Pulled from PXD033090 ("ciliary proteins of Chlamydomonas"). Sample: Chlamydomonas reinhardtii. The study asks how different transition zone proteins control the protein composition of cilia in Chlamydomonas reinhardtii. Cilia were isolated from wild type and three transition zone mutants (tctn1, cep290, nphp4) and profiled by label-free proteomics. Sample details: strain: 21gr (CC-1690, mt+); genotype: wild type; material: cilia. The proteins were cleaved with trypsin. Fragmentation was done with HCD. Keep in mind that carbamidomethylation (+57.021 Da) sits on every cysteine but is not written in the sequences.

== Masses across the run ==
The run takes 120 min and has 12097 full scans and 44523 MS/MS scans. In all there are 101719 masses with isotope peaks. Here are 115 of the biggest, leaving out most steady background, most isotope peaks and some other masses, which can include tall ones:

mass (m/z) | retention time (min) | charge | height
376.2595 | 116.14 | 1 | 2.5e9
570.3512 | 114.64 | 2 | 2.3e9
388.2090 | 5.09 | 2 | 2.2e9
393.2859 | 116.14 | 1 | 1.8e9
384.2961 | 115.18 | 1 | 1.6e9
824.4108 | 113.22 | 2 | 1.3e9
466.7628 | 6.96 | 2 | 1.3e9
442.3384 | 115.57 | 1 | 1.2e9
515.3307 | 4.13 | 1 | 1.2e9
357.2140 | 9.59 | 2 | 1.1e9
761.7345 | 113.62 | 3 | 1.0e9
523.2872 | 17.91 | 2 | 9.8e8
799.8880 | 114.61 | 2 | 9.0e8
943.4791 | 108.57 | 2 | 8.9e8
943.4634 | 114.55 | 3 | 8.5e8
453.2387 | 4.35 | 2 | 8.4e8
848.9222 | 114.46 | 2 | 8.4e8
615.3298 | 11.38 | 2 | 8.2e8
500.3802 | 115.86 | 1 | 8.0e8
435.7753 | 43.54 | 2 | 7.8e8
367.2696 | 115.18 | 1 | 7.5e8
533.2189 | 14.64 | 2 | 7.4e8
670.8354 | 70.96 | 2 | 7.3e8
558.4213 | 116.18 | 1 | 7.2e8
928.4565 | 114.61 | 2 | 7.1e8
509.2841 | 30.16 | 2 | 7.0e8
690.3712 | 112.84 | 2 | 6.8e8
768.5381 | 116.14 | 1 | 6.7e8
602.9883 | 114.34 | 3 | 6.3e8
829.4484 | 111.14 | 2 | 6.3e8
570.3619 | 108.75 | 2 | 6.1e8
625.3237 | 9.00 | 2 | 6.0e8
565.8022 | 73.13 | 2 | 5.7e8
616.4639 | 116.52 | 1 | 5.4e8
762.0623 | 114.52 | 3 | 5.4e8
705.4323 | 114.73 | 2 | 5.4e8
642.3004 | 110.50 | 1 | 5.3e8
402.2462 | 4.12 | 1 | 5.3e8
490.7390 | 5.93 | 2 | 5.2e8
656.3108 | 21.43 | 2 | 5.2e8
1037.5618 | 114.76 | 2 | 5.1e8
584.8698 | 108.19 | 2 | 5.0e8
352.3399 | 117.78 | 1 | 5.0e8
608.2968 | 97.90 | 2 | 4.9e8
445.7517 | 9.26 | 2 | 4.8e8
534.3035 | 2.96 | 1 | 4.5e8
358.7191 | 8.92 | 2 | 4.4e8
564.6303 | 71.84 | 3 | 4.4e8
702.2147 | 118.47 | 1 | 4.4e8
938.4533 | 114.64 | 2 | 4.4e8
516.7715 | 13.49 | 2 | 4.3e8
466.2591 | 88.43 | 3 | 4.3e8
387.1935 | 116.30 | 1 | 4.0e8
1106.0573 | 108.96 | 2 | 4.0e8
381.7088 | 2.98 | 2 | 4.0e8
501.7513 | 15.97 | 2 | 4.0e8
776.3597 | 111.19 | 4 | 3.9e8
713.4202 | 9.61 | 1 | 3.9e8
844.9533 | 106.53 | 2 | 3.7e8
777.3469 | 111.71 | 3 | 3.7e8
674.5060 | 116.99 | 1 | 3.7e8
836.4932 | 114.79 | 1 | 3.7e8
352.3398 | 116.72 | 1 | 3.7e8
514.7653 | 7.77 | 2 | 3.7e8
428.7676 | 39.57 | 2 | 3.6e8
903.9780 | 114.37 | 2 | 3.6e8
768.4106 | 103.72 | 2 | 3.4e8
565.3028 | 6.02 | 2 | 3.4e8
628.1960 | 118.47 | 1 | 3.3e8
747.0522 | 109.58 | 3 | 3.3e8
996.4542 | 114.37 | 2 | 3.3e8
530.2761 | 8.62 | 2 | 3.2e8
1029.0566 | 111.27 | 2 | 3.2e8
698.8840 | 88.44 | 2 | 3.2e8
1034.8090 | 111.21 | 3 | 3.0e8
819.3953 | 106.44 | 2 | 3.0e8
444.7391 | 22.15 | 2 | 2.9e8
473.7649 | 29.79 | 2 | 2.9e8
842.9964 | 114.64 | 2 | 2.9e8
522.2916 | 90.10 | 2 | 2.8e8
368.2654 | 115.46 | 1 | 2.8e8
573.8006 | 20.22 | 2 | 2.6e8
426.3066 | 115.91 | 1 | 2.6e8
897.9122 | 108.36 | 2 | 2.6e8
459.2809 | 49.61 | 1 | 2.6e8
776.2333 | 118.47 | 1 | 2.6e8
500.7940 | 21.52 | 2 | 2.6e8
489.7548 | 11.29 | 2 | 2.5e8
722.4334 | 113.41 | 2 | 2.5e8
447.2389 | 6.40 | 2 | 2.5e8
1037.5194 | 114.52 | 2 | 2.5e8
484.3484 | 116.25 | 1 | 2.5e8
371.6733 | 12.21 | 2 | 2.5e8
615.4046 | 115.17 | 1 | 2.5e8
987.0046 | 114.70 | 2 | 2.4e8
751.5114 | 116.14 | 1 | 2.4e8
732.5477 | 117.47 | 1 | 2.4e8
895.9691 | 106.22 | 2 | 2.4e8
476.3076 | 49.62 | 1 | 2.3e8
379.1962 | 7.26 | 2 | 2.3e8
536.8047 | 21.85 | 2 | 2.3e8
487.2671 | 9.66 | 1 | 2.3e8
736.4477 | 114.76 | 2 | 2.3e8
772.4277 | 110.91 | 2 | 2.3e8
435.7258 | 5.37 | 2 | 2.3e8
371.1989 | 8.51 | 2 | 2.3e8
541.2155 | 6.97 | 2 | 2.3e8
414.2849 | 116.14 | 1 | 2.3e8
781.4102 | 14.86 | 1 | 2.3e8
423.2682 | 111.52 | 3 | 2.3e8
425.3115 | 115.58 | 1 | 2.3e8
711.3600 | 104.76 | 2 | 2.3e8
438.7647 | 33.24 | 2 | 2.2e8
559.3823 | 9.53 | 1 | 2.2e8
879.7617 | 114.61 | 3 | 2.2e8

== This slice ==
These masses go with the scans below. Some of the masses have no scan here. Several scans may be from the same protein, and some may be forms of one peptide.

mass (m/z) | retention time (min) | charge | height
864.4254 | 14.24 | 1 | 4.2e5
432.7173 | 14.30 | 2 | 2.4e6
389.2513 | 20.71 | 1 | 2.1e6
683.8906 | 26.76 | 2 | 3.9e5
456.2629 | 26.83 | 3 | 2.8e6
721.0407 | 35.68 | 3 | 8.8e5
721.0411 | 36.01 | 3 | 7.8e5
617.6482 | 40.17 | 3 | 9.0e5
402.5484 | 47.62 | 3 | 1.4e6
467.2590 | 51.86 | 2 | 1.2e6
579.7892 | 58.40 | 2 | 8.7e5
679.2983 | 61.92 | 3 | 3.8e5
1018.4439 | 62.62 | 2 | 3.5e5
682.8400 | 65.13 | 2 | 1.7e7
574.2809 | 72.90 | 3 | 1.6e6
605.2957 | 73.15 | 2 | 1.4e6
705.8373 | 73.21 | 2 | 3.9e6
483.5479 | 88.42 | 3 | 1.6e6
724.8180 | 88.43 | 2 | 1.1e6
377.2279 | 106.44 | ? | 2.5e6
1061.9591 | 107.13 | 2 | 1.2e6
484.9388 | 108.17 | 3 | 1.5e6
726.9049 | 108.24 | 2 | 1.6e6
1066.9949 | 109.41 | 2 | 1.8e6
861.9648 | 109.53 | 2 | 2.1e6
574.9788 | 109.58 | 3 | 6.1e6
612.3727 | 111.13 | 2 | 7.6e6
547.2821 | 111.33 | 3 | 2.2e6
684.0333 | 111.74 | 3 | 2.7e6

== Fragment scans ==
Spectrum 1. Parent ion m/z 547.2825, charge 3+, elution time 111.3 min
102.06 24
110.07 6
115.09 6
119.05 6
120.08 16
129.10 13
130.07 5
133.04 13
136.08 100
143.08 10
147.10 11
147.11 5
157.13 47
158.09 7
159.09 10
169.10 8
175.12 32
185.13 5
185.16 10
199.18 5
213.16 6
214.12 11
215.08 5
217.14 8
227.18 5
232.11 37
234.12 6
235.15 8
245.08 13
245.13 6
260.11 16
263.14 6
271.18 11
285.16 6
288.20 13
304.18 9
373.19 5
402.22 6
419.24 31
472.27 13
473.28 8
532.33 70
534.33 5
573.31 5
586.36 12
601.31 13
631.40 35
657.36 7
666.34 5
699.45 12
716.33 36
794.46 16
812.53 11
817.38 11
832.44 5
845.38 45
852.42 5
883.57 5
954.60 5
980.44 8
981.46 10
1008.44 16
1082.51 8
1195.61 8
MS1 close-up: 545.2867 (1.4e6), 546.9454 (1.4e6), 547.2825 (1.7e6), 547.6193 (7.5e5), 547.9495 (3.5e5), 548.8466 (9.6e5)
What it could be:
* RFPAEDEYVLMLR picked at isotope +1: 99%
From: AAA+ ATPase domain-containing protein (CHLRE_02g107050v5, A0A2K3E2P7)
Explained peaks:
  175.12 y1
  288.20 y2
  419.24 y3
  532.33 y4
  631.40 y5
  794.46 y6
  304.18 b2
  472.27 b4
  601.31 b5
  716.33 b6
  845.38 b7
  1008.44 b8
  158.09 y1-NH3
  271.18 y2-NH3
  402.22 y3-NH3
  573.31 a5
  817.38 a7
  980.44 a8
  169.10 internal-PA
  185.16 internal-VL-CO
  213.16 internal-VL
  217.14 internal-LM-CO
  235.15 internal-YV-CO
  245.08 internal-ED
  245.13 internal-LM
  263.14 internal-YV
  102.06 imm. E
  120.08 imm. F
  136.08 imm. Y

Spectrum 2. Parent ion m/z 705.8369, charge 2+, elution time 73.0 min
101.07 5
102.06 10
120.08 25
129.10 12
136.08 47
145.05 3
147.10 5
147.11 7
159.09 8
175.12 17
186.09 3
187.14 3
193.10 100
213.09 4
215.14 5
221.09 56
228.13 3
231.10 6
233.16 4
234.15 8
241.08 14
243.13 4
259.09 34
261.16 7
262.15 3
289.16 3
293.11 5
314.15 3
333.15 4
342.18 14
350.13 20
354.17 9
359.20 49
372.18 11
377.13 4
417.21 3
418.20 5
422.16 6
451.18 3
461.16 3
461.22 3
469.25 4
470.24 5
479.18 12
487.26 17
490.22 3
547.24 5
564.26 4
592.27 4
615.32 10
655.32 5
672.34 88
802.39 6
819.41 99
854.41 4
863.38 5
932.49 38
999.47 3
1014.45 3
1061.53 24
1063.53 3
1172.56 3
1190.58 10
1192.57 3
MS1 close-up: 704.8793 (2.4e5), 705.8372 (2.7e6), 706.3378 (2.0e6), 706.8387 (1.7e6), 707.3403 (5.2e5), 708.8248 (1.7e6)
What it could be:
* GYEELFGQQPSR: 99%
From: AAA+ ATPase domain-containing protein (CHLRE_02g107050v5, A0A2K3E2P7)
Explained peaks:
  175.12 y1
  262.15 y2
  359.20 y3
  487.26 y4
  615.32 y5
  672.34 y6
  819.41 y7
  932.49 y8
  1061.53 y9
  1190.58 y10
  221.09 b2
  350.13 b3
  479.18 b4
  592.27 b5
  342.18 y3-NH3
  469.25 y4-H2O
  470.24 y4-NH3
  655.32 y6-NH3
  802.39 y7-NH3
  1172.56 y10-H2O
  461.16 b4-H2O
  193.10 a2
  451.18 a4
  564.26 a5
  186.09 internal-GQ
  215.14 internal-EL-CO
  231.10 internal-EE-CO
  233.16 internal-LF-CO
  241.08 internal-EE-H2O
  243.13 internal-EL
  259.09 internal-EE
  261.16 internal-LF
  293.11 internal-YE
  314.15 internal-GQQ
  333.15 internal-FGQ
  354.17 internal-EEL-H2O
  372.18 internal-EEL
  422.16 internal-YEE
  461.22 internal-FGQQ
  101.07 imm. Q
  102.06 imm. E
  120.08 imm. F
  136.08 imm. Y

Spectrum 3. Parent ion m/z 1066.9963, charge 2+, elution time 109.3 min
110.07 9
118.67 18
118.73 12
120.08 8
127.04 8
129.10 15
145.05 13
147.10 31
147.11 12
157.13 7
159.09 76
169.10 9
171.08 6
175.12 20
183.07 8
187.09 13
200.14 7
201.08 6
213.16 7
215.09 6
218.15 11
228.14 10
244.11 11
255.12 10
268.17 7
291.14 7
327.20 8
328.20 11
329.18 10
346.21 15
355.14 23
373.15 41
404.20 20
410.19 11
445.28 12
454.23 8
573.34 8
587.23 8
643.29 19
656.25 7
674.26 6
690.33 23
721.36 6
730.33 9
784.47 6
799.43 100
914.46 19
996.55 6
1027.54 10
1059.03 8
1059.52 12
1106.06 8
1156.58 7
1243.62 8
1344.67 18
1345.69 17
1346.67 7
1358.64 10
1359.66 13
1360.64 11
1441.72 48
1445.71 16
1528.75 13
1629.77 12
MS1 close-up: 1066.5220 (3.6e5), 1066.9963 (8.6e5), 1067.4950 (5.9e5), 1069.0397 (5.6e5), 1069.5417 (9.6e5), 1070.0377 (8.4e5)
What it could be:
* EGWMTSPTSELDPEQVQAK: 99%
From: AAA+ ATPase domain-containing protein (CHLRE_02g107050v5, A0A2K3E2P7)
Explained peaks:
  147.11 y1
  218.15 y2
  346.21 y3
  445.28 y4
  573.34 y5
  799.43 y7
  914.46 y8
  1027.54 y9
  1156.58 y10
  1243.62 y11
  1344.67 y12
  1441.72 y13
  721.36 y13++
  1528.75 y14
  373.15 b3
  129.10 y1-H2O
  200.14 y2-H2O
  328.20 y3-H2O
  329.18 y3-NH3
  355.14 b3-H2O
  587.23 b5-H2O
  674.26 b6-H2O
  228.14 internal-QV
  244.11 internal-GW
  454.23 internal-PEQV
  643.29 internal-PTSELD
  159.09 imm. W

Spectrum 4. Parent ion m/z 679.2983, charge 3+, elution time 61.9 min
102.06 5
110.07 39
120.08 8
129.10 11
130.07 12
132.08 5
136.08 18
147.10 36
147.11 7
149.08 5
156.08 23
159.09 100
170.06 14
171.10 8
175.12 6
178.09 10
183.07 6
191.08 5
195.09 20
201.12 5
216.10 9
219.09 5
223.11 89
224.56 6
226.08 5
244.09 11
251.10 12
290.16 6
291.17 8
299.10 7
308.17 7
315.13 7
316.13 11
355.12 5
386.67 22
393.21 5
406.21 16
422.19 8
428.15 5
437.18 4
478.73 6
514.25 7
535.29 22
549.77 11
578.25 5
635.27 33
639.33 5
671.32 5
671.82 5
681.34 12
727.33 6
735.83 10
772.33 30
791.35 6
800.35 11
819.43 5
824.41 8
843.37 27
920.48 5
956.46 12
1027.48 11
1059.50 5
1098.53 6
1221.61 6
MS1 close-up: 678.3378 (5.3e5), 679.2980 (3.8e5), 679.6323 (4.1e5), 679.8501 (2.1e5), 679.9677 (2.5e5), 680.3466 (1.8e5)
What it could be:
* SYWEENEAALAHGGDSSGR: 99%
From: AAA+ ATPase domain-containing protein (CHLRE_02g107050v5, A0A2K3E2P7)
Explained peaks:
  175.12 y1
  406.21 y4
  578.25 y6
  635.27 y7
  772.33 y8
  386.67 y8++
  843.37 y9
  422.19 y9++
  956.46 y10
  478.73 y10++
  1027.48 y11
  514.25 y11++
  1098.53 y12
  549.77 y12++
  671.32 y14++
  735.83 y15++
  800.35 y16++
  251.10 b2
  437.18 b3
  727.33 y15-NH3++
  791.35 y16-H2O++
  223.11 a2
  226.08 internal-EN-H2O
  244.09 internal-EN
  315.13 internal-NEA
  316.13 internal-WE
  102.06 imm. E
  110.07 imm. H
  136.08 imm. Y
  159.09 imm. W
  671.82 y14++ isotope
Another precursor seems to contribute: HGLMTVGQPFSGK (2+, m/z 679.85): y1 147.11, b2 195.09, y3 291.17, b3 308.17, y5 535.29, b6 639.33, y8 819.43, b8 824.41, y9 920.48

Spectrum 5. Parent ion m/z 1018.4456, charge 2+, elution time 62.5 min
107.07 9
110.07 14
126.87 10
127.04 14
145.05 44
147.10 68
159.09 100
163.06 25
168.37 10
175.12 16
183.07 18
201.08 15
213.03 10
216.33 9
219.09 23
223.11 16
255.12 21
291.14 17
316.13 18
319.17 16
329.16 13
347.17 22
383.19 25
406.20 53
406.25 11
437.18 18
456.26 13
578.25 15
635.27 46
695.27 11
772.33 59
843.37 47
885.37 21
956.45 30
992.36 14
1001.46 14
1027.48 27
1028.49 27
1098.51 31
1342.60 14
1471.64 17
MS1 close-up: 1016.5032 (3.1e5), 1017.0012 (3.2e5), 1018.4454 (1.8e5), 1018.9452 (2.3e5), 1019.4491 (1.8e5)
The same neutral mass as scan 4, in a different charge state. Recurring here: that scan's y4, y6, y7, y8, y9, y10, y11 and y12.
What it could be:
* SYWEENEAALAHGGDSSGR: 99%
From: AAA+ ATPase domain-containing protein (CHLRE_02g107050v5, A0A2K3E2P7)
Explained peaks:
  175.12 y1
  319.17 y3
  406.20 y4
  578.25 y6
  635.27 y7
  772.33 y8
  843.37 y9
  956.45 y10
  1027.48 y11
  1098.51 y12
  437.18 b3
  695.27 b5
  992.36 b8-NH3
  223.11 a2
  316.13 internal-WE
  110.07 imm. H
  159.09 imm. W
  1028.49 y11 isotope

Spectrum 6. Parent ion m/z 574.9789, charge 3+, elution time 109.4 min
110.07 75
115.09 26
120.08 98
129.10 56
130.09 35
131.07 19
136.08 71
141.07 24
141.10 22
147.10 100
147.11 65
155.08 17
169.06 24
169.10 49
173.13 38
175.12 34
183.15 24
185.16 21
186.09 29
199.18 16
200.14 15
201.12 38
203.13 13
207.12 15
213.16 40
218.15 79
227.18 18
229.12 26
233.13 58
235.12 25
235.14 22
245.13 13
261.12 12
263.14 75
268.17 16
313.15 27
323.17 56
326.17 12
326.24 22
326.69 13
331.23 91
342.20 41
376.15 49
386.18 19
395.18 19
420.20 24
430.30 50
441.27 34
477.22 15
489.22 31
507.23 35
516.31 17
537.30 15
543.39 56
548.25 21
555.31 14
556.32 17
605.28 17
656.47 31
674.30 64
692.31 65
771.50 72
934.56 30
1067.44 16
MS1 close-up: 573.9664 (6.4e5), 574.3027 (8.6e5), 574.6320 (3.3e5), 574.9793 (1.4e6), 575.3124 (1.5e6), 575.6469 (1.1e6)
What it could be:
* ANPHGAGSPYDLLVLAK: 99%
From: AAA+ ATPase domain-containing protein (CHLRE_02g107050v5, A0A2K3E2P7)
Explained peaks:
  147.11 y1
  218.15 y2
  331.23 y3
  430.30 y4
  543.39 y5
  656.47 y6
  771.50 y7
  934.56 y8
  516.31 y9++
  186.09 b2
  420.20 b4
  477.22 b5
  548.25 b6
  605.28 b7
  692.31 b8
  395.18 b9++
  129.10 y1-H2O
  130.09 y1-NH3
  200.14 y2-H2O
  201.12 y2-NH3
  169.06 b2-NH3
  674.30 b8-H2O
  386.18 b9-H2O++
  185.16 internal-LV-CO
  199.18 internal-LL-CO
  207.12 internal-PH-CO
  213.16 internal-LV
  227.18 internal-LL
  229.12 internal-DL
  233.13 internal-PY-CO
  235.12 internal-PH
  261.12 internal-PY
  326.24 internal-LLV
  342.20 internal-DLL
  376.15 internal-PYD
  441.27 internal-DLLV
  507.23 internal-PHGAGS
  110.07 imm. H
  136.08 imm. Y

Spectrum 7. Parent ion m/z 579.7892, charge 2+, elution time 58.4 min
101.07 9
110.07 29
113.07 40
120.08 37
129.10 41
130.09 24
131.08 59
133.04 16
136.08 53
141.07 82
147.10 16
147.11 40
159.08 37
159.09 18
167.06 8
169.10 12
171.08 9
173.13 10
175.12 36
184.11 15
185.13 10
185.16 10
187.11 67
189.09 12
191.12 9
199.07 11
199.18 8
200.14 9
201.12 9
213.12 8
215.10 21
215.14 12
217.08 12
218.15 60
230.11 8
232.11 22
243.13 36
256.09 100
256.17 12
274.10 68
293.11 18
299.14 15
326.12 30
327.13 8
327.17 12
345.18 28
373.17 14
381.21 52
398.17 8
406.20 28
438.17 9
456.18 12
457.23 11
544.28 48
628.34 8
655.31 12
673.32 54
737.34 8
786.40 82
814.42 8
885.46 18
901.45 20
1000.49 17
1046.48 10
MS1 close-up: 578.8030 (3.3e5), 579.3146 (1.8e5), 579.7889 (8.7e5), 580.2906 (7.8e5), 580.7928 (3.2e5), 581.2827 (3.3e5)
What it could be:
* GTDVIEYYAK: 99%
From: AAA+ ATPase domain-containing protein (CHLRE_02g107050v5, A0A2K3E2P7)
Explained peaks:
  147.11 y1
  218.15 y2
  381.21 y3
  544.28 y4
  673.32 y5
  786.40 y6
  885.46 y7
  1000.49 y8
  159.08 b2
  274.10 b3
  373.17 b4
  129.10 y1-H2O
  130.09 y1-NH3
  200.14 y2-H2O
  201.12 y2-NH3
  655.31 y5-H2O
  141.07 b2-H2O
  256.09 b3-H2O
  131.08 a2
  345.18 a4
  187.11 internal-DV-CO
  189.09 internal-TD-CO
  199.07 internal-TD-H2O
  215.10 internal-DV
  215.14 internal-IE-CO
  217.08 internal-TD
  243.13 internal-IE
  293.11 internal-EY
  299.14 internal-YY-CO
  327.13 internal-YY
  398.17 internal-YYA
  406.20 internal-IEY
  438.17 internal-EYY-H2O
  456.18 internal-EYY
  457.23 internal-DVIE
  136.08 imm. Y

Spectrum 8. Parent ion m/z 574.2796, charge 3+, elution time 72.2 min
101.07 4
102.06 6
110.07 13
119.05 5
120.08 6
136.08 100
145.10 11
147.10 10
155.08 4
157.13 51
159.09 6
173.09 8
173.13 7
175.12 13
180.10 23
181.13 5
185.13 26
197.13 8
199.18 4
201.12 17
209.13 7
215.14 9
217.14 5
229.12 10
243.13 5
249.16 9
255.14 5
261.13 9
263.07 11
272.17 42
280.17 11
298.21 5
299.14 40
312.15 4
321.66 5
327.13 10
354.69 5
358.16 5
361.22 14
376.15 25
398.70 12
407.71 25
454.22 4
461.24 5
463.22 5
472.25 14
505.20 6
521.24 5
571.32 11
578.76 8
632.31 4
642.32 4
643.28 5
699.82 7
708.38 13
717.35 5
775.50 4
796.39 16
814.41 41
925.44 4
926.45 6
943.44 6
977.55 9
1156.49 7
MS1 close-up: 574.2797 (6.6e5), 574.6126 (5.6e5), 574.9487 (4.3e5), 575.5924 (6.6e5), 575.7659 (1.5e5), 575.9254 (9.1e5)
What it could be:
* AVLEYGYEYLGNSSR: 45%
* anything else: 55%
From: AAA+ ATPase domain-containing protein (CHLRE_02g107050v5, A0A2K3E2P7), if the peptide is right
Explained peaks:
  175.12 y1
  463.22 y4
  398.70 y7++
  796.39 b7
  925.44 b8
  454.22 y8-H2O++
  102.06 imm. E
  136.08 imm. Y

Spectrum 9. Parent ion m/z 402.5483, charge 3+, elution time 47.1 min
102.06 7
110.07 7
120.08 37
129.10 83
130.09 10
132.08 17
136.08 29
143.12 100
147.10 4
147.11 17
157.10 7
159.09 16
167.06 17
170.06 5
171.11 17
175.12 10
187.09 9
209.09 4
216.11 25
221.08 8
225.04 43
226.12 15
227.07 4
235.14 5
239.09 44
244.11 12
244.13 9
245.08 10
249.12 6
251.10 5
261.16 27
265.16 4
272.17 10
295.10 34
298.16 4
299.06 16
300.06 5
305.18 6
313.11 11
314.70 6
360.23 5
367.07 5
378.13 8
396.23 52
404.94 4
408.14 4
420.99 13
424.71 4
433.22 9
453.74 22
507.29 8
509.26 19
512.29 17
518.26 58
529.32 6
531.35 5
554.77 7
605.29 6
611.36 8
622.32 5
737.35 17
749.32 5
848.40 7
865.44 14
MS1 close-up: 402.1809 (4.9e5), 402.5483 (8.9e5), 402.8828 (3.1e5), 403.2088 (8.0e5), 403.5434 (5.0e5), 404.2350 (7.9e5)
What it could be:
* GLEDYVTRPR: 99%
From: AAA+ ATPase domain-containing protein (CHLRE_02g107050v5, A0A2K3E2P7)
Explained peaks:
  175.12 y1
  272.17 y2
  529.32 y4
  265.16 y4++
  314.70 y5++
  396.23 y6++
  453.74 y7++
  518.26 y8++
  171.11 b2
  512.29 y4-NH3
  611.36 y5-NH3
  509.26 y8-H2O++
  143.12 a2
  408.14 internal-EDY
  102.06 imm. E
  136.08 imm. Y
Another precursor seems to contribute: VGWKDDFVNK (3+, m/z 403.21): y1 147.11, b2 157.10, y2 261.16, y3 360.23, y4 507.29, y5 622.32, y6 737.35, b7 848.40, y7 865.44

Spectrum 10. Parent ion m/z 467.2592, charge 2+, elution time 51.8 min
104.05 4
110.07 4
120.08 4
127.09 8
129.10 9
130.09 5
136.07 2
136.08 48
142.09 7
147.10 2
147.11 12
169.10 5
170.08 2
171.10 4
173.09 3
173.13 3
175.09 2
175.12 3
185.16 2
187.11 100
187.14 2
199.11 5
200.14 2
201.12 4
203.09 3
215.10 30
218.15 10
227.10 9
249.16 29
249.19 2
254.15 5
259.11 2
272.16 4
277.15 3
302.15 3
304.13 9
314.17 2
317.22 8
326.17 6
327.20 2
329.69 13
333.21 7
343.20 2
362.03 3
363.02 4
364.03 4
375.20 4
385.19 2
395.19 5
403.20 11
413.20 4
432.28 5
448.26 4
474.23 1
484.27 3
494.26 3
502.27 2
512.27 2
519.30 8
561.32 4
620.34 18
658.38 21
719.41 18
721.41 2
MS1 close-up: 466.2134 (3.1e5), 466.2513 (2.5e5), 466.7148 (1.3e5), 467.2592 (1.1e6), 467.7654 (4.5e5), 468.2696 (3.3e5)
What it could be:
* DVVTAMVAK: 99%
From: AAA+ ATPase domain-containing protein (CHLRE_02g107050v5, A0A2K3E2P7)
Explained peaks:
  147.11 y1
  218.15 y2
  317.22 y3
  448.26 y4
  519.30 y5
  620.34 y6
  719.41 y7
  215.10 b2
  314.17 b3
  129.10 y1-H2O
  130.09 y1-NH3
  200.14 y2-H2O
  201.12 y2-NH3
  502.27 y5-NH3
  187.11 a2
  173.09 internal-TA
  175.09 internal-AM-CO
  203.09 internal-AM
  254.15 internal-VTA-H2O
  272.16 internal-VTA
  302.15 internal-AMV
  304.13 internal-TAM
  403.20 internal-VTAM
  104.05 imm. M

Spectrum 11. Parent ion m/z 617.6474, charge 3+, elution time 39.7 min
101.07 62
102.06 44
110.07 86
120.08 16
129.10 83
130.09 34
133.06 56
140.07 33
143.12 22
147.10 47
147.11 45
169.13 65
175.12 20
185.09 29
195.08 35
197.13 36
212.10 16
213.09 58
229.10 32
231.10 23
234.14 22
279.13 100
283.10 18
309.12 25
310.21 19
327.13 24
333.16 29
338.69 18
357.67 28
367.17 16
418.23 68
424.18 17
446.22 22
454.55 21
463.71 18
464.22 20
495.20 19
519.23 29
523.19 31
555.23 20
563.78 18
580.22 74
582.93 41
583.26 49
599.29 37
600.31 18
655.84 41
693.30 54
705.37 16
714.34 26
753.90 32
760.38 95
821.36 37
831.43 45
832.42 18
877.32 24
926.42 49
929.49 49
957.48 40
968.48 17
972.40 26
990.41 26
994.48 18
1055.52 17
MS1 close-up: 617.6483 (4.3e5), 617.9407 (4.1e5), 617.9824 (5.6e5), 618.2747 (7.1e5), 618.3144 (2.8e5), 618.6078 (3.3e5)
What it could be:
* ETNPVLAASHAPSSAPSSK: 99%
From: AAA+ ATPase domain-containing protein (CHLRE_02g107050v5, A0A2K3E2P7)
Explained peaks:
  147.11 y1
  234.14 y2
  418.23 y4
  760.38 y8
  831.43 y9
  968.48 y10
  1055.52 y11
  563.78 y12++
  599.29 y13++
  655.84 y14++
  705.37 y15++
  753.90 y16++
  231.10 b2
  129.10 y1-H2O
  130.09 y1-NH3
  213.09 b2-H2O
  327.13 b3-H2O
  424.18 b4-H2O
  102.06 a1
  310.21 internal-PVL
  367.17 internal-AASH
  110.07 imm. H

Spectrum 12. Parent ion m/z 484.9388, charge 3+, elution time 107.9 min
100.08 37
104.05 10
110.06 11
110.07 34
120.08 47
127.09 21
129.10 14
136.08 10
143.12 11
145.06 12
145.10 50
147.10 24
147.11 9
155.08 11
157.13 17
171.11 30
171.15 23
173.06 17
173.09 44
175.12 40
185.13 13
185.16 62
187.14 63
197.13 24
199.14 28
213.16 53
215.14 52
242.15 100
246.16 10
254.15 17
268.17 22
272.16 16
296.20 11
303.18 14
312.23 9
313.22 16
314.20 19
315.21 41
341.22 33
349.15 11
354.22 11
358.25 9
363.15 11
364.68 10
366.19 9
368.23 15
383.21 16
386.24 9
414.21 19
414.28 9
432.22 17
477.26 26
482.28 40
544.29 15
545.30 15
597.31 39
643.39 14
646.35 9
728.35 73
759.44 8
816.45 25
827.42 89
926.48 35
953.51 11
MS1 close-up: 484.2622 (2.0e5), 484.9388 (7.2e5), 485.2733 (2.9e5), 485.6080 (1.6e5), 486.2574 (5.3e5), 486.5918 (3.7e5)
What it could be:
* ATLGALVVMDVHAR: 99%
From: AAA+ ATPase domain-containing protein (CHLRE_02g107050v5, A0A2K3E2P7)
Explained peaks:
  175.12 y1
  246.16 y2
  383.21 y3
  482.28 y4
  597.31 y5
  728.35 y6
  364.68 y6++
  827.42 y7
  414.21 y7++
  926.48 y8
  173.09 b2
  366.19 y3-NH3
  155.08 b2-H2O
  268.17 b3-H2O
  953.51 b10-H2O
  145.10 a2
  242.15 internal-LGA
  254.15 internal-TLG-H2O
  272.16 internal-TLG
  312.23 internal-LVV
  341.22 internal-GALV
  104.05 imm. M
  110.07 imm. H

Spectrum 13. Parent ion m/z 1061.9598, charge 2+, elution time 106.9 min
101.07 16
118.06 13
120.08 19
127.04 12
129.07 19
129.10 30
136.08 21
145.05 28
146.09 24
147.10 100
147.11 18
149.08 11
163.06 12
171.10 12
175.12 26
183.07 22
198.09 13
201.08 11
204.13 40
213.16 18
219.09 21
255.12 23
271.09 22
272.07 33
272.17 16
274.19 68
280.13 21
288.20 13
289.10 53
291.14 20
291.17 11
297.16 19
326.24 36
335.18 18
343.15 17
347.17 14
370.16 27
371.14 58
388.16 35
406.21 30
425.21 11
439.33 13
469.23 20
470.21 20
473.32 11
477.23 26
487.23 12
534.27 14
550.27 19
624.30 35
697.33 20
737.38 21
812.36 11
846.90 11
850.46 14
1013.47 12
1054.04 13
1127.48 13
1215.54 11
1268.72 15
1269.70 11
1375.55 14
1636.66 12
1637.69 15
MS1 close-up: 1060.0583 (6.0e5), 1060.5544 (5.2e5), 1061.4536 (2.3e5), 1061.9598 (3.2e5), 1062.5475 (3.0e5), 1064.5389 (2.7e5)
What it could be:
* QCVVFNCSDSLDYQAMGK picked at isotope +1: 80%
* QCVVFN(+0.98)CSDSLDYQAMGK: 15%
Either deamidation, or the instrument picked a heavier isotope.
From: AAA+ ATPase domain-containing protein (CHLRE_02g107050v5, A0A2K3E2P7)
Explained peaks (top candidate):
  147.11 y1
  204.13 y2
  335.18 y3
  406.21 y4
  534.27 y5
  697.33 y6
  812.36 y7
  1127.48 y10
  289.10 b2
  388.16 b3
  487.23 b4
  129.10 y1-H2O
  271.09 b2-H2O
  272.07 b2-NH3
  370.16 b3-H2O
  371.14 b3-NH3
  469.23 b4-H2O
  470.21 b4-NH3
  101.07 a1
  120.08 imm. F
  136.08 imm. Y

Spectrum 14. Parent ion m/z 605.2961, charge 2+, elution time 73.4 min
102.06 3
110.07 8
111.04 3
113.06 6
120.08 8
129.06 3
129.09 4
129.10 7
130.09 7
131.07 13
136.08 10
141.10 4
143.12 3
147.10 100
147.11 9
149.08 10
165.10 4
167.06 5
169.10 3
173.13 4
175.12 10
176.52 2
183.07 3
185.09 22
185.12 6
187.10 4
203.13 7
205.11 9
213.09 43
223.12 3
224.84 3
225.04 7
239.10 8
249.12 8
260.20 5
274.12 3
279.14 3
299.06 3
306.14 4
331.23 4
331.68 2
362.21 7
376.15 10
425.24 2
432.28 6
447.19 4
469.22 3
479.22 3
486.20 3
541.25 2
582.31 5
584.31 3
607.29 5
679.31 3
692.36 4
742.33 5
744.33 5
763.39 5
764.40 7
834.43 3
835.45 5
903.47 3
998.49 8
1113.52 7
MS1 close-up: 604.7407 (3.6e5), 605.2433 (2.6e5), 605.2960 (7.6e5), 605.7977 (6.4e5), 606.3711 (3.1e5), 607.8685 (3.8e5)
What it could be:
* PDYAAMETALK: 99%
From: AAA+ ATPase domain-containing protein (CHLRE_02g107050v5, A0A2K3E2P7)
Explained peaks:
  147.11 y1
  260.20 y2
  331.23 y3
  432.28 y4
  692.36 y6
  763.39 y7
  834.43 y8
  213.09 b2
  376.15 b3
  447.19 b4
  129.10 y1-H2O
  130.09 y1-NH3
  185.09 a2
  274.12 internal-AAM
  306.14 internal-YAA
  102.06 imm. E
  136.08 imm. Y

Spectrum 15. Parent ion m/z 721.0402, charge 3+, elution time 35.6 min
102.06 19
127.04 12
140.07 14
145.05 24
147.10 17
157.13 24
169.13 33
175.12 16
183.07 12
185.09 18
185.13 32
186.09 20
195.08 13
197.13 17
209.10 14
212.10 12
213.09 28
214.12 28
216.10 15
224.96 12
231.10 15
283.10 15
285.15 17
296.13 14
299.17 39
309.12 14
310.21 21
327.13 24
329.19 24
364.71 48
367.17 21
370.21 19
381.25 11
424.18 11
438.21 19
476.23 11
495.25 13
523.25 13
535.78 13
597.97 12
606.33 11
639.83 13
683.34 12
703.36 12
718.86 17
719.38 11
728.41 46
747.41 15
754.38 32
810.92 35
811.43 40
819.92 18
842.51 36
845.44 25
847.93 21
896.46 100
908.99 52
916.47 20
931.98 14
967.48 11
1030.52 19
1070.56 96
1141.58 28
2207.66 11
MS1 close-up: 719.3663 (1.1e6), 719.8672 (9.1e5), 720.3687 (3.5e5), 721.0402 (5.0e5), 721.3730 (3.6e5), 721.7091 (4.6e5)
Compared with scan 11, the neutral mass is about 310.18 Da heavier. Recurring here: that scan's b2. Shifted by that mass, divided by the ion's charge: scan 11's y4 to 728.41 (y7 here), y8 to 1070.56 (y11 here), y9 to 1141.58 (y12 here), y12++ to 718.86 (y15++ here), y13++ to 754.38 (y16++ here).
What it could be:
* ETNPVLAASHAPSSAPSSKPGR: 99%
From: AAA+ ATPase domain-containing protein (CHLRE_02g107050v5, A0A2K3E2P7)
Explained peaks:
  175.12 y1
  329.19 y3
  728.41 y7
  364.71 y7++
  1070.56 y11
  535.78 y11++
  1141.58 y12
  639.83 y13++
  683.34 y14++
  718.86 y15++
  754.38 y16++
  810.92 y17++
  908.99 y19++
  606.33 y19+++
  231.10 b2
  213.09 b2-H2O
  327.13 b3-H2O
  424.18 b4-H2O
  523.25 b5-H2O
  102.06 a1
  296.13 internal-ASH
  310.21 internal-PVL
  367.17 internal-AASH
  370.21 internal-SKPG
  381.25 internal-PVLA

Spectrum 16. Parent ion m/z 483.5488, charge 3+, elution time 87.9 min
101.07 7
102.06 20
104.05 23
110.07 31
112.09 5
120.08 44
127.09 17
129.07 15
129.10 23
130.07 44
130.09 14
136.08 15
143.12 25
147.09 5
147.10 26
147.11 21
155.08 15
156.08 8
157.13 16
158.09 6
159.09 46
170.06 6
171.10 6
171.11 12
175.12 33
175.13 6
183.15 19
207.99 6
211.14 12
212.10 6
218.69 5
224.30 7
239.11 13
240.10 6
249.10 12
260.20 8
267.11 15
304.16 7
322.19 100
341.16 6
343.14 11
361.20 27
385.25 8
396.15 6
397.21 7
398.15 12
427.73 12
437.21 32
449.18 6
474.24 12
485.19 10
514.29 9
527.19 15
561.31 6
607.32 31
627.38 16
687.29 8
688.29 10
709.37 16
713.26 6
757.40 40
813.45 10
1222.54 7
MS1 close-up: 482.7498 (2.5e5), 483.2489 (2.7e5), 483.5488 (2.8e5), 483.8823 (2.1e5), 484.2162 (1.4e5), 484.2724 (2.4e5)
What it could be:
* MEHEWEGLDFR: 99%
From: AAA+ ATPase domain-containing protein (CHLRE_02g107050v5, A0A2K3E2P7)
Explained peaks:
  175.12 y1
  322.19 y2
  437.21 y3
  607.32 y5
  304.16 y5++
  398.15 b3
  527.19 b4
  713.26 b5
  158.09 y1-NH3
  396.15 internal-EHE
  102.06 imm. E
  104.05 imm. M
  110.07 imm. H
  112.09 imm. R-NH3
  120.08 imm. F
  159.09 imm. W

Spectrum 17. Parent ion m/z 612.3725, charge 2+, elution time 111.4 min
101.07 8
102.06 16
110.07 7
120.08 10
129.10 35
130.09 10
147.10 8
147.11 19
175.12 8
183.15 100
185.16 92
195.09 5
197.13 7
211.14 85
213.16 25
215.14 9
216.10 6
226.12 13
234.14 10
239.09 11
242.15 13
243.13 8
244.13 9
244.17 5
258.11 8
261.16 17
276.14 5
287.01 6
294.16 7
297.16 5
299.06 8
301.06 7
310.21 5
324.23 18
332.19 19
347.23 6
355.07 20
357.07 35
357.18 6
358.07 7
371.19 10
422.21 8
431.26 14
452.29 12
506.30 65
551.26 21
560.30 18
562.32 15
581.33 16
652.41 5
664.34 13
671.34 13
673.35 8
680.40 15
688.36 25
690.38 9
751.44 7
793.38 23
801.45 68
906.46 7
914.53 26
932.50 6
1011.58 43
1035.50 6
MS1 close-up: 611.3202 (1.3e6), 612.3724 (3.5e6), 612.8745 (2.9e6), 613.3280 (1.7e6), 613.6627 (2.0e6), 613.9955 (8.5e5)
What it could be:
* VLPLLQEVANK: 99%
From: AAA+ ATPase domain-containing protein (CHLRE_02g107050v5, A0A2K3E2P7)
Explained peaks:
  147.11 y1
  261.16 y2
  332.19 y3
  431.26 y4
  560.30 y5
  688.36 y6
  801.45 y7
  914.53 y8
  1011.58 y9
  506.30 y9++
  213.16 b2
  310.21 b3
  129.10 y1-H2O
  130.09 y1-NH3
  244.13 y2-NH3
  671.34 y6-NH3
  185.16 a2
  183.15 internal-LP-CO
  211.14 internal-LP
  242.15 internal-LQ
  258.11 internal-QE
  324.23 internal-LPL
  357.18 internal-QEV
  371.19 internal-LQE
  452.29 internal-PLLQ
  581.33 internal-PLLQE
  680.40 internal-PLLQEV
  101.07 imm. Q
  102.06 imm. E

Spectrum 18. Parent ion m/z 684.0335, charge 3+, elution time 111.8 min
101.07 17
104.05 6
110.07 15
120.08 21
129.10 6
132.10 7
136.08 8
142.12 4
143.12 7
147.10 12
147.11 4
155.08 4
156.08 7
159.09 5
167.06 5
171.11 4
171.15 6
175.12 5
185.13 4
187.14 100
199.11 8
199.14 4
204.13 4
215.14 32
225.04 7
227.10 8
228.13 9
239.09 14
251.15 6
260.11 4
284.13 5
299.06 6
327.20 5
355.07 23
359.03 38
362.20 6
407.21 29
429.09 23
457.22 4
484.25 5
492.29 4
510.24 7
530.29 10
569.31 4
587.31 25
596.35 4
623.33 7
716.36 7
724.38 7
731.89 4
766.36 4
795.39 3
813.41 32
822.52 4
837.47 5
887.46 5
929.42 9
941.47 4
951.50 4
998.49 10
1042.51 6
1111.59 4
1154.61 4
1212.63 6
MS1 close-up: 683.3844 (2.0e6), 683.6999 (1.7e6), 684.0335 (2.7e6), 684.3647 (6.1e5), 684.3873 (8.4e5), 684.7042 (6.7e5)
What it could be:
* TLMGAIHLTLGGAPEGPAGTGK picked at isotope +1: 99%
From: AAA+ ATPase domain-containing protein (CHLRE_02g107050v5, A0A2K3E2P7)
Explained peaks:
  147.11 y1
  204.13 y2
  362.20 y4
  530.29 y6
  716.36 y8
  813.41 y9
  407.21 y9++
  941.47 y11
  998.49 y12
  1212.63 y14
  215.14 b2
  724.38 b7
  731.89 b15++
  129.10 y1-H2O
  795.39 y9-H2O
  569.31 b6-H2O
  187.14 a2
  143.12 internal-LG-CO
  155.08 internal-GP
  171.11 internal-LG
  185.13 internal-AI
  199.11 internal-PE-CO
  227.10 internal-PE
  228.13 internal-LGG
  251.15 internal-IH
  260.11 internal-MGA
  284.13 internal-PEG
  104.05 imm. M
  110.07 imm. H

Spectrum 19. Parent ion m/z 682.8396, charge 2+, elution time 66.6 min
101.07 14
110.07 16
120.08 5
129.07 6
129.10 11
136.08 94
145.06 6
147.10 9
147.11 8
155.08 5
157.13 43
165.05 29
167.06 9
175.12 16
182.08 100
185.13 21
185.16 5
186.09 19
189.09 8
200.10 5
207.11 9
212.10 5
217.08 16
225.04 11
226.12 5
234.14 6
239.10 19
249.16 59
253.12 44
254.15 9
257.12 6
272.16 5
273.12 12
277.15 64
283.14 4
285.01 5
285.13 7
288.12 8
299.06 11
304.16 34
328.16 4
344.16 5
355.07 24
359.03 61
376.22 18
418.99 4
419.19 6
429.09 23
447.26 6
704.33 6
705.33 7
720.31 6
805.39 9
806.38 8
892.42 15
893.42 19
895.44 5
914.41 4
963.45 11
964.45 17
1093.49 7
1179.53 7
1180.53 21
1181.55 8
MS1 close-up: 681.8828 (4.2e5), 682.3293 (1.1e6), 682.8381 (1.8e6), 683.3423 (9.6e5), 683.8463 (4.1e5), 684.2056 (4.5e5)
What it could be:
* ALSEASTWVDER picked at isotope +1: 90%
From: AAA+ ATPase domain-containing protein (CHLRE_02g107050v5, A0A2K3E2P7)
Explained peaks:
  175.12 y1
  304.16 y2
  419.19 y3
  704.33 y5
  805.39 y6
  892.42 y7
  963.45 y8
  1179.53 y10
  185.13 b2
  272.16 b3
  254.15 b3-H2O
  157.13 a2
  705.33 y5 isotope
  893.42 y7 isotope
  964.45 y8 isotope
  1180.53 y10 isotope

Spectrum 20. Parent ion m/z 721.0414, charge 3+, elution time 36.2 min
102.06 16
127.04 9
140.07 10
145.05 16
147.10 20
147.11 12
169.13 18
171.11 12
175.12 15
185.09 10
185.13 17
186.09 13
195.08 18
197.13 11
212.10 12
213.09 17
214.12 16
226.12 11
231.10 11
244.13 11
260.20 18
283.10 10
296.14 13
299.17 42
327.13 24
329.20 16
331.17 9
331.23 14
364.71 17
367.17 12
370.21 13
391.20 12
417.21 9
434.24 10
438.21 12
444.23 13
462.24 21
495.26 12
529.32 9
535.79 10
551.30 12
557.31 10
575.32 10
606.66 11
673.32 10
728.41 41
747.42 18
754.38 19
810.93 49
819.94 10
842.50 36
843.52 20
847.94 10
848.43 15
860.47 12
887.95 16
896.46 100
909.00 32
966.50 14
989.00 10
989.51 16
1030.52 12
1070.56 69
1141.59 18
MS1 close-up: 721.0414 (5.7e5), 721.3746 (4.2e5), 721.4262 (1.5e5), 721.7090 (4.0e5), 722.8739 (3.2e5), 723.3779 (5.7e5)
The same precursor as scan 15. Recurring here: that scan's y7, y7++, y11, y11++, y12, y16++, y17++ and y19++.
What it could be:
* ETNPVLAASHAPSSAPSSKPGR: 90%
From: AAA+ ATPase domain-containing protein (CHLRE_02g107050v5, A0A2K3E2P7)
Explained peaks:
  175.12 y1
  329.20 y3
  728.41 y7
  364.71 y7++
  1070.56 y11
  535.79 y11++
  1141.59 y12
  754.38 y16++
  810.93 y17++
  860.47 y18++
  909.00 y19++
  231.10 b2
  213.09 b2-H2O
  327.13 b3-H2O
  673.32 b14-NH3++
  102.06 a1
  296.14 internal-ASH
  367.17 internal-AASH
  370.21 internal-SKPG

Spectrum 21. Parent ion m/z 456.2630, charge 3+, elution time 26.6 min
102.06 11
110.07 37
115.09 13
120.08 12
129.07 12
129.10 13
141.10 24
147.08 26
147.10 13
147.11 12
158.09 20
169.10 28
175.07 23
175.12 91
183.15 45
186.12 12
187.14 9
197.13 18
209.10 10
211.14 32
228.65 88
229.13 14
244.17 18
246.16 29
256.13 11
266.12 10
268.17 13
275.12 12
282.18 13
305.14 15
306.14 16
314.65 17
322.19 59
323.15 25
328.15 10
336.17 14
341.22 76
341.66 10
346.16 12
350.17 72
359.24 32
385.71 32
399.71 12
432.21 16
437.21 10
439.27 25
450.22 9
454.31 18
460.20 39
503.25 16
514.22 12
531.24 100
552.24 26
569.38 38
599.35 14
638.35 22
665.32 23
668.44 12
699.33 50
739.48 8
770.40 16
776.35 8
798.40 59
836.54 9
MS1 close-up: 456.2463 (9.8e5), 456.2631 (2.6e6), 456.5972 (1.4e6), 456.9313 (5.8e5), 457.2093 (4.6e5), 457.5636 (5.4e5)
What it could be:
* NAHHAPAVIPIAR: 99%
From: AAA+ ATPase domain-containing protein (CHLRE_02g107050v5, A0A2K3E2P7)
Explained peaks:
  175.12 y1
  246.16 y2
  359.24 y3
  228.65 y4++
  569.38 y5
  668.44 y6
  739.48 y7
  836.54 y8
  323.15 b3
  460.20 b4
  531.24 b5
  266.12 b5++
  314.65 b6++
  699.33 b7
  350.17 b7++
  798.40 b8
  399.71 b8++
  229.13 y2-NH3
  439.27 y4-NH3
  305.14 b3-H2O
  514.22 b5-NH3
  306.14 b6-NH3++
  341.66 b7-NH3++
  158.09 a2
  432.21 a4
  503.25 a5
  770.40 a8
  141.10 internal-AP-CO
  169.10 internal-AP
  183.15 internal-IP-CO
  209.10 internal-AH
  211.14 internal-IP
  268.17 internal-PAV
  275.12 internal-HH
  282.18 internal-PIA
  346.16 internal-AHH
  110.07 imm. H

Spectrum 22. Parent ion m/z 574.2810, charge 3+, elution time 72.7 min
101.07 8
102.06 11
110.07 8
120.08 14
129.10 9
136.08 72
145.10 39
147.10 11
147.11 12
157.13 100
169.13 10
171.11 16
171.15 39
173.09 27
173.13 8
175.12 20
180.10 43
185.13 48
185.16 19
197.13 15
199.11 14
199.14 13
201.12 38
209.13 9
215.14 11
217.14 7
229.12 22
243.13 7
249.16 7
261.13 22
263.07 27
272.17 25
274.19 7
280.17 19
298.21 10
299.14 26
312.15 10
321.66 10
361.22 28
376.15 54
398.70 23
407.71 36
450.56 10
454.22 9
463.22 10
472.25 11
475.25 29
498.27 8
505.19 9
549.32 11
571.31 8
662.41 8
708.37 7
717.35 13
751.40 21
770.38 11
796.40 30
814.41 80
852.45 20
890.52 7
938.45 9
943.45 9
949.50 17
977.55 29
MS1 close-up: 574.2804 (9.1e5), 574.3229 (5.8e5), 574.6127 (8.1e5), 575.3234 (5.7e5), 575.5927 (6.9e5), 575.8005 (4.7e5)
What it could be:
* AVLEYGYEYLGNSSR: 55%
* anything else: 45%
From: AAA+ ATPase domain-containing protein (CHLRE_02g107050v5, A0A2K3E2P7), if the peptide is right
Explained peaks:
  175.12 y1
  398.70 y7++
  171.11 b2
  796.40 b7
  454.22 y8-H2O++
  102.06 imm. E
  136.08 imm. Y

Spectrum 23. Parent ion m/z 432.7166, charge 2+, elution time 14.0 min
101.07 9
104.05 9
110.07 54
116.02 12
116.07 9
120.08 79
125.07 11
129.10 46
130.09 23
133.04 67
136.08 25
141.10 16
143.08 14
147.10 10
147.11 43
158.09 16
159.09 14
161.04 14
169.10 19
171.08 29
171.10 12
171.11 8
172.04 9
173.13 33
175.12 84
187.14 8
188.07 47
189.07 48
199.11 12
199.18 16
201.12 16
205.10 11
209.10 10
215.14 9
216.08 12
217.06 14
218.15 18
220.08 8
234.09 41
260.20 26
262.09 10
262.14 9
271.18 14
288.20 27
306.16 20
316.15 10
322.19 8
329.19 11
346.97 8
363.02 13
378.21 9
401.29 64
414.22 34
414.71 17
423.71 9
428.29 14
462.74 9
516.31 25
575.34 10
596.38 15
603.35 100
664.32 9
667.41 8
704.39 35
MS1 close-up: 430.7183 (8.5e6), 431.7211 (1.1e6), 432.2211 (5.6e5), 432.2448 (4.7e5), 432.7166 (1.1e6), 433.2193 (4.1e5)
What it could be:
* CTSDLLR: 99%
From: AAA+ ATPase domain-containing protein (CHLRE_02g107050v5, A0A2K3E2P7)
Explained peaks:
  175.12 y1
  288.20 y2
  401.29 y3
  516.31 y4
  603.35 y5
  704.39 y6
  262.09 b2
  158.09 y1-NH3
  271.18 y2-NH3
  133.04 a1
  234.09 a2
  423.71 parent-H2O++
  316.15 internal-SDL

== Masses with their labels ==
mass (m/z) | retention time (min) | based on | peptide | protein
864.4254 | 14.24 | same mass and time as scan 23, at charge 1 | CTSDLLR | AAA+ ATPase domain-containing protein (A0A2K3E2P7)
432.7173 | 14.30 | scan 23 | CTSDLLR | AAA+ ATPase domain-containing protein (A0A2K3E2P7)
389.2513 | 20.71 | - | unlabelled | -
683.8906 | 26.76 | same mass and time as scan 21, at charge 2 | NAHHAPAVIPIAR | AAA+ ATPase domain-containing protein (A0A2K3E2P7)
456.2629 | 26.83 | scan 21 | NAHHAPAVIPIAR | AAA+ ATPase domain-containing protein (A0A2K3E2P7)
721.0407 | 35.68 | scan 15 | ETNPVLAASHAPSSAPSSKPGR | AAA+ ATPase domain-containing protein (A0A2K3E2P7)
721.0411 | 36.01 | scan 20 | ETNPVLAASHAPSSAPSSKPGR | AAA+ ATPase domain-containing protein (A0A2K3E2P7)
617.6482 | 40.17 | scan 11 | ETNPVLAASHAPSSAPSSK | AAA+ ATPase domain-containing protein (A0A2K3E2P7)
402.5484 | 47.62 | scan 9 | GLEDYVTRPR | AAA+ ATPase domain-containing protein (A0A2K3E2P7)
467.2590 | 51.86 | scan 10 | DVVTAMVAK | AAA+ ATPase domain-containing protein (A0A2K3E2P7)
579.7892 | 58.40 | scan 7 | GTDVIEYYAK | AAA+ ATPase domain-containing protein (A0A2K3E2P7)
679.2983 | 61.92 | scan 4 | SYWEENEAALAHGGDSSGR | AAA+ ATPase domain-containing protein (A0A2K3E2P7)
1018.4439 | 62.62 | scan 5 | SYWEENEAALAHGGDSSGR | AAA+ ATPase domain-containing protein (A0A2K3E2P7)
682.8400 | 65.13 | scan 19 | ALSEASTWVDER picked at isotope +1 | AAA+ ATPase domain-containing protein (A0A2K3E2P7)
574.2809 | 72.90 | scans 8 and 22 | AVLEYGYEYLGNSSR (uncertain) | AAA+ ATPase domain-containing protein (A0A2K3E2P7), if the peptide is right
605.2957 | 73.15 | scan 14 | PDYAAMETALK | AAA+ ATPase domain-containing protein (A0A2K3E2P7)
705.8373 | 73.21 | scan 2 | GYEELFGQQPSR | AAA+ ATPase domain-containing protein (A0A2K3E2P7)
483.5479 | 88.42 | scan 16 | MEHEWEGLDFR | AAA+ ATPase domain-containing protein (A0A2K3E2P7)
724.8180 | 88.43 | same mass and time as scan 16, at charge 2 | MEHEWEGLDFR | AAA+ ATPase domain-containing protein (A0A2K3E2P7)
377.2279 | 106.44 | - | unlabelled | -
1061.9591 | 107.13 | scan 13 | QCVVFNCSDSLDYQAMGK picked at isotope +1 (uncertain) | AAA+ ATPase domain-containing protein (A0A2K3E2P7)
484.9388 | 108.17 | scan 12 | ATLGALVVMDVHAR | AAA+ ATPase domain-containing protein (A0A2K3E2P7)
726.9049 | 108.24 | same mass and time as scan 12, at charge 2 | ATLGALVVMDVHAR | AAA+ ATPase domain-containing protein (A0A2K3E2P7)
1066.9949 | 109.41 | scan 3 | EGWMTSPTSELDPEQVQAK | AAA+ ATPase domain-containing protein (A0A2K3E2P7)
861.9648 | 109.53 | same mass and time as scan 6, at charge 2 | ANPHGAGSPYDLLVLAK | AAA+ ATPase domain-containing protein (A0A2K3E2P7)
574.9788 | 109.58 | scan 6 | ANPHGAGSPYDLLVLAK | AAA+ ATPase domain-containing protein (A0A2K3E2P7)
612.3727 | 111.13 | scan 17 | VLPLLQEVANK | AAA+ ATPase domain-containing protein (A0A2K3E2P7)
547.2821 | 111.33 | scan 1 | RFPAEDEYVLMLR picked at isotope +1 | AAA+ ATPase domain-containing protein (A0A2K3E2P7)
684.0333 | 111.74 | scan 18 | TLMGAIHLTLGGAPEGPAGTGK picked at isotope +1 | AAA+ ATPase domain-containing protein (A0A2K3E2P7)

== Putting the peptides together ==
- Scans 1, 2, 3, 4, 5, 6, 7, 9, 10, 11, 12, 13, 14, 15, 16, 17, 18, 19, 20, 21 and 23: 19 peptides of AAA+ ATPase domain-containing protein (CHLRE_02g107050v5, A0A2K3E2P7). These scans cover residues 123-132, 147-163, 340-361, 766-777, 841-852, 882-900, 934-944, 1003-1013, 1118-1130, 1257-1266, 1308-1314, 1329-1351, 1367-1385, 1424-1445, 1459-1476, 1629-1641 and 1675-1685 of its 4185 residues. Scans 8 and 22 may belong here too.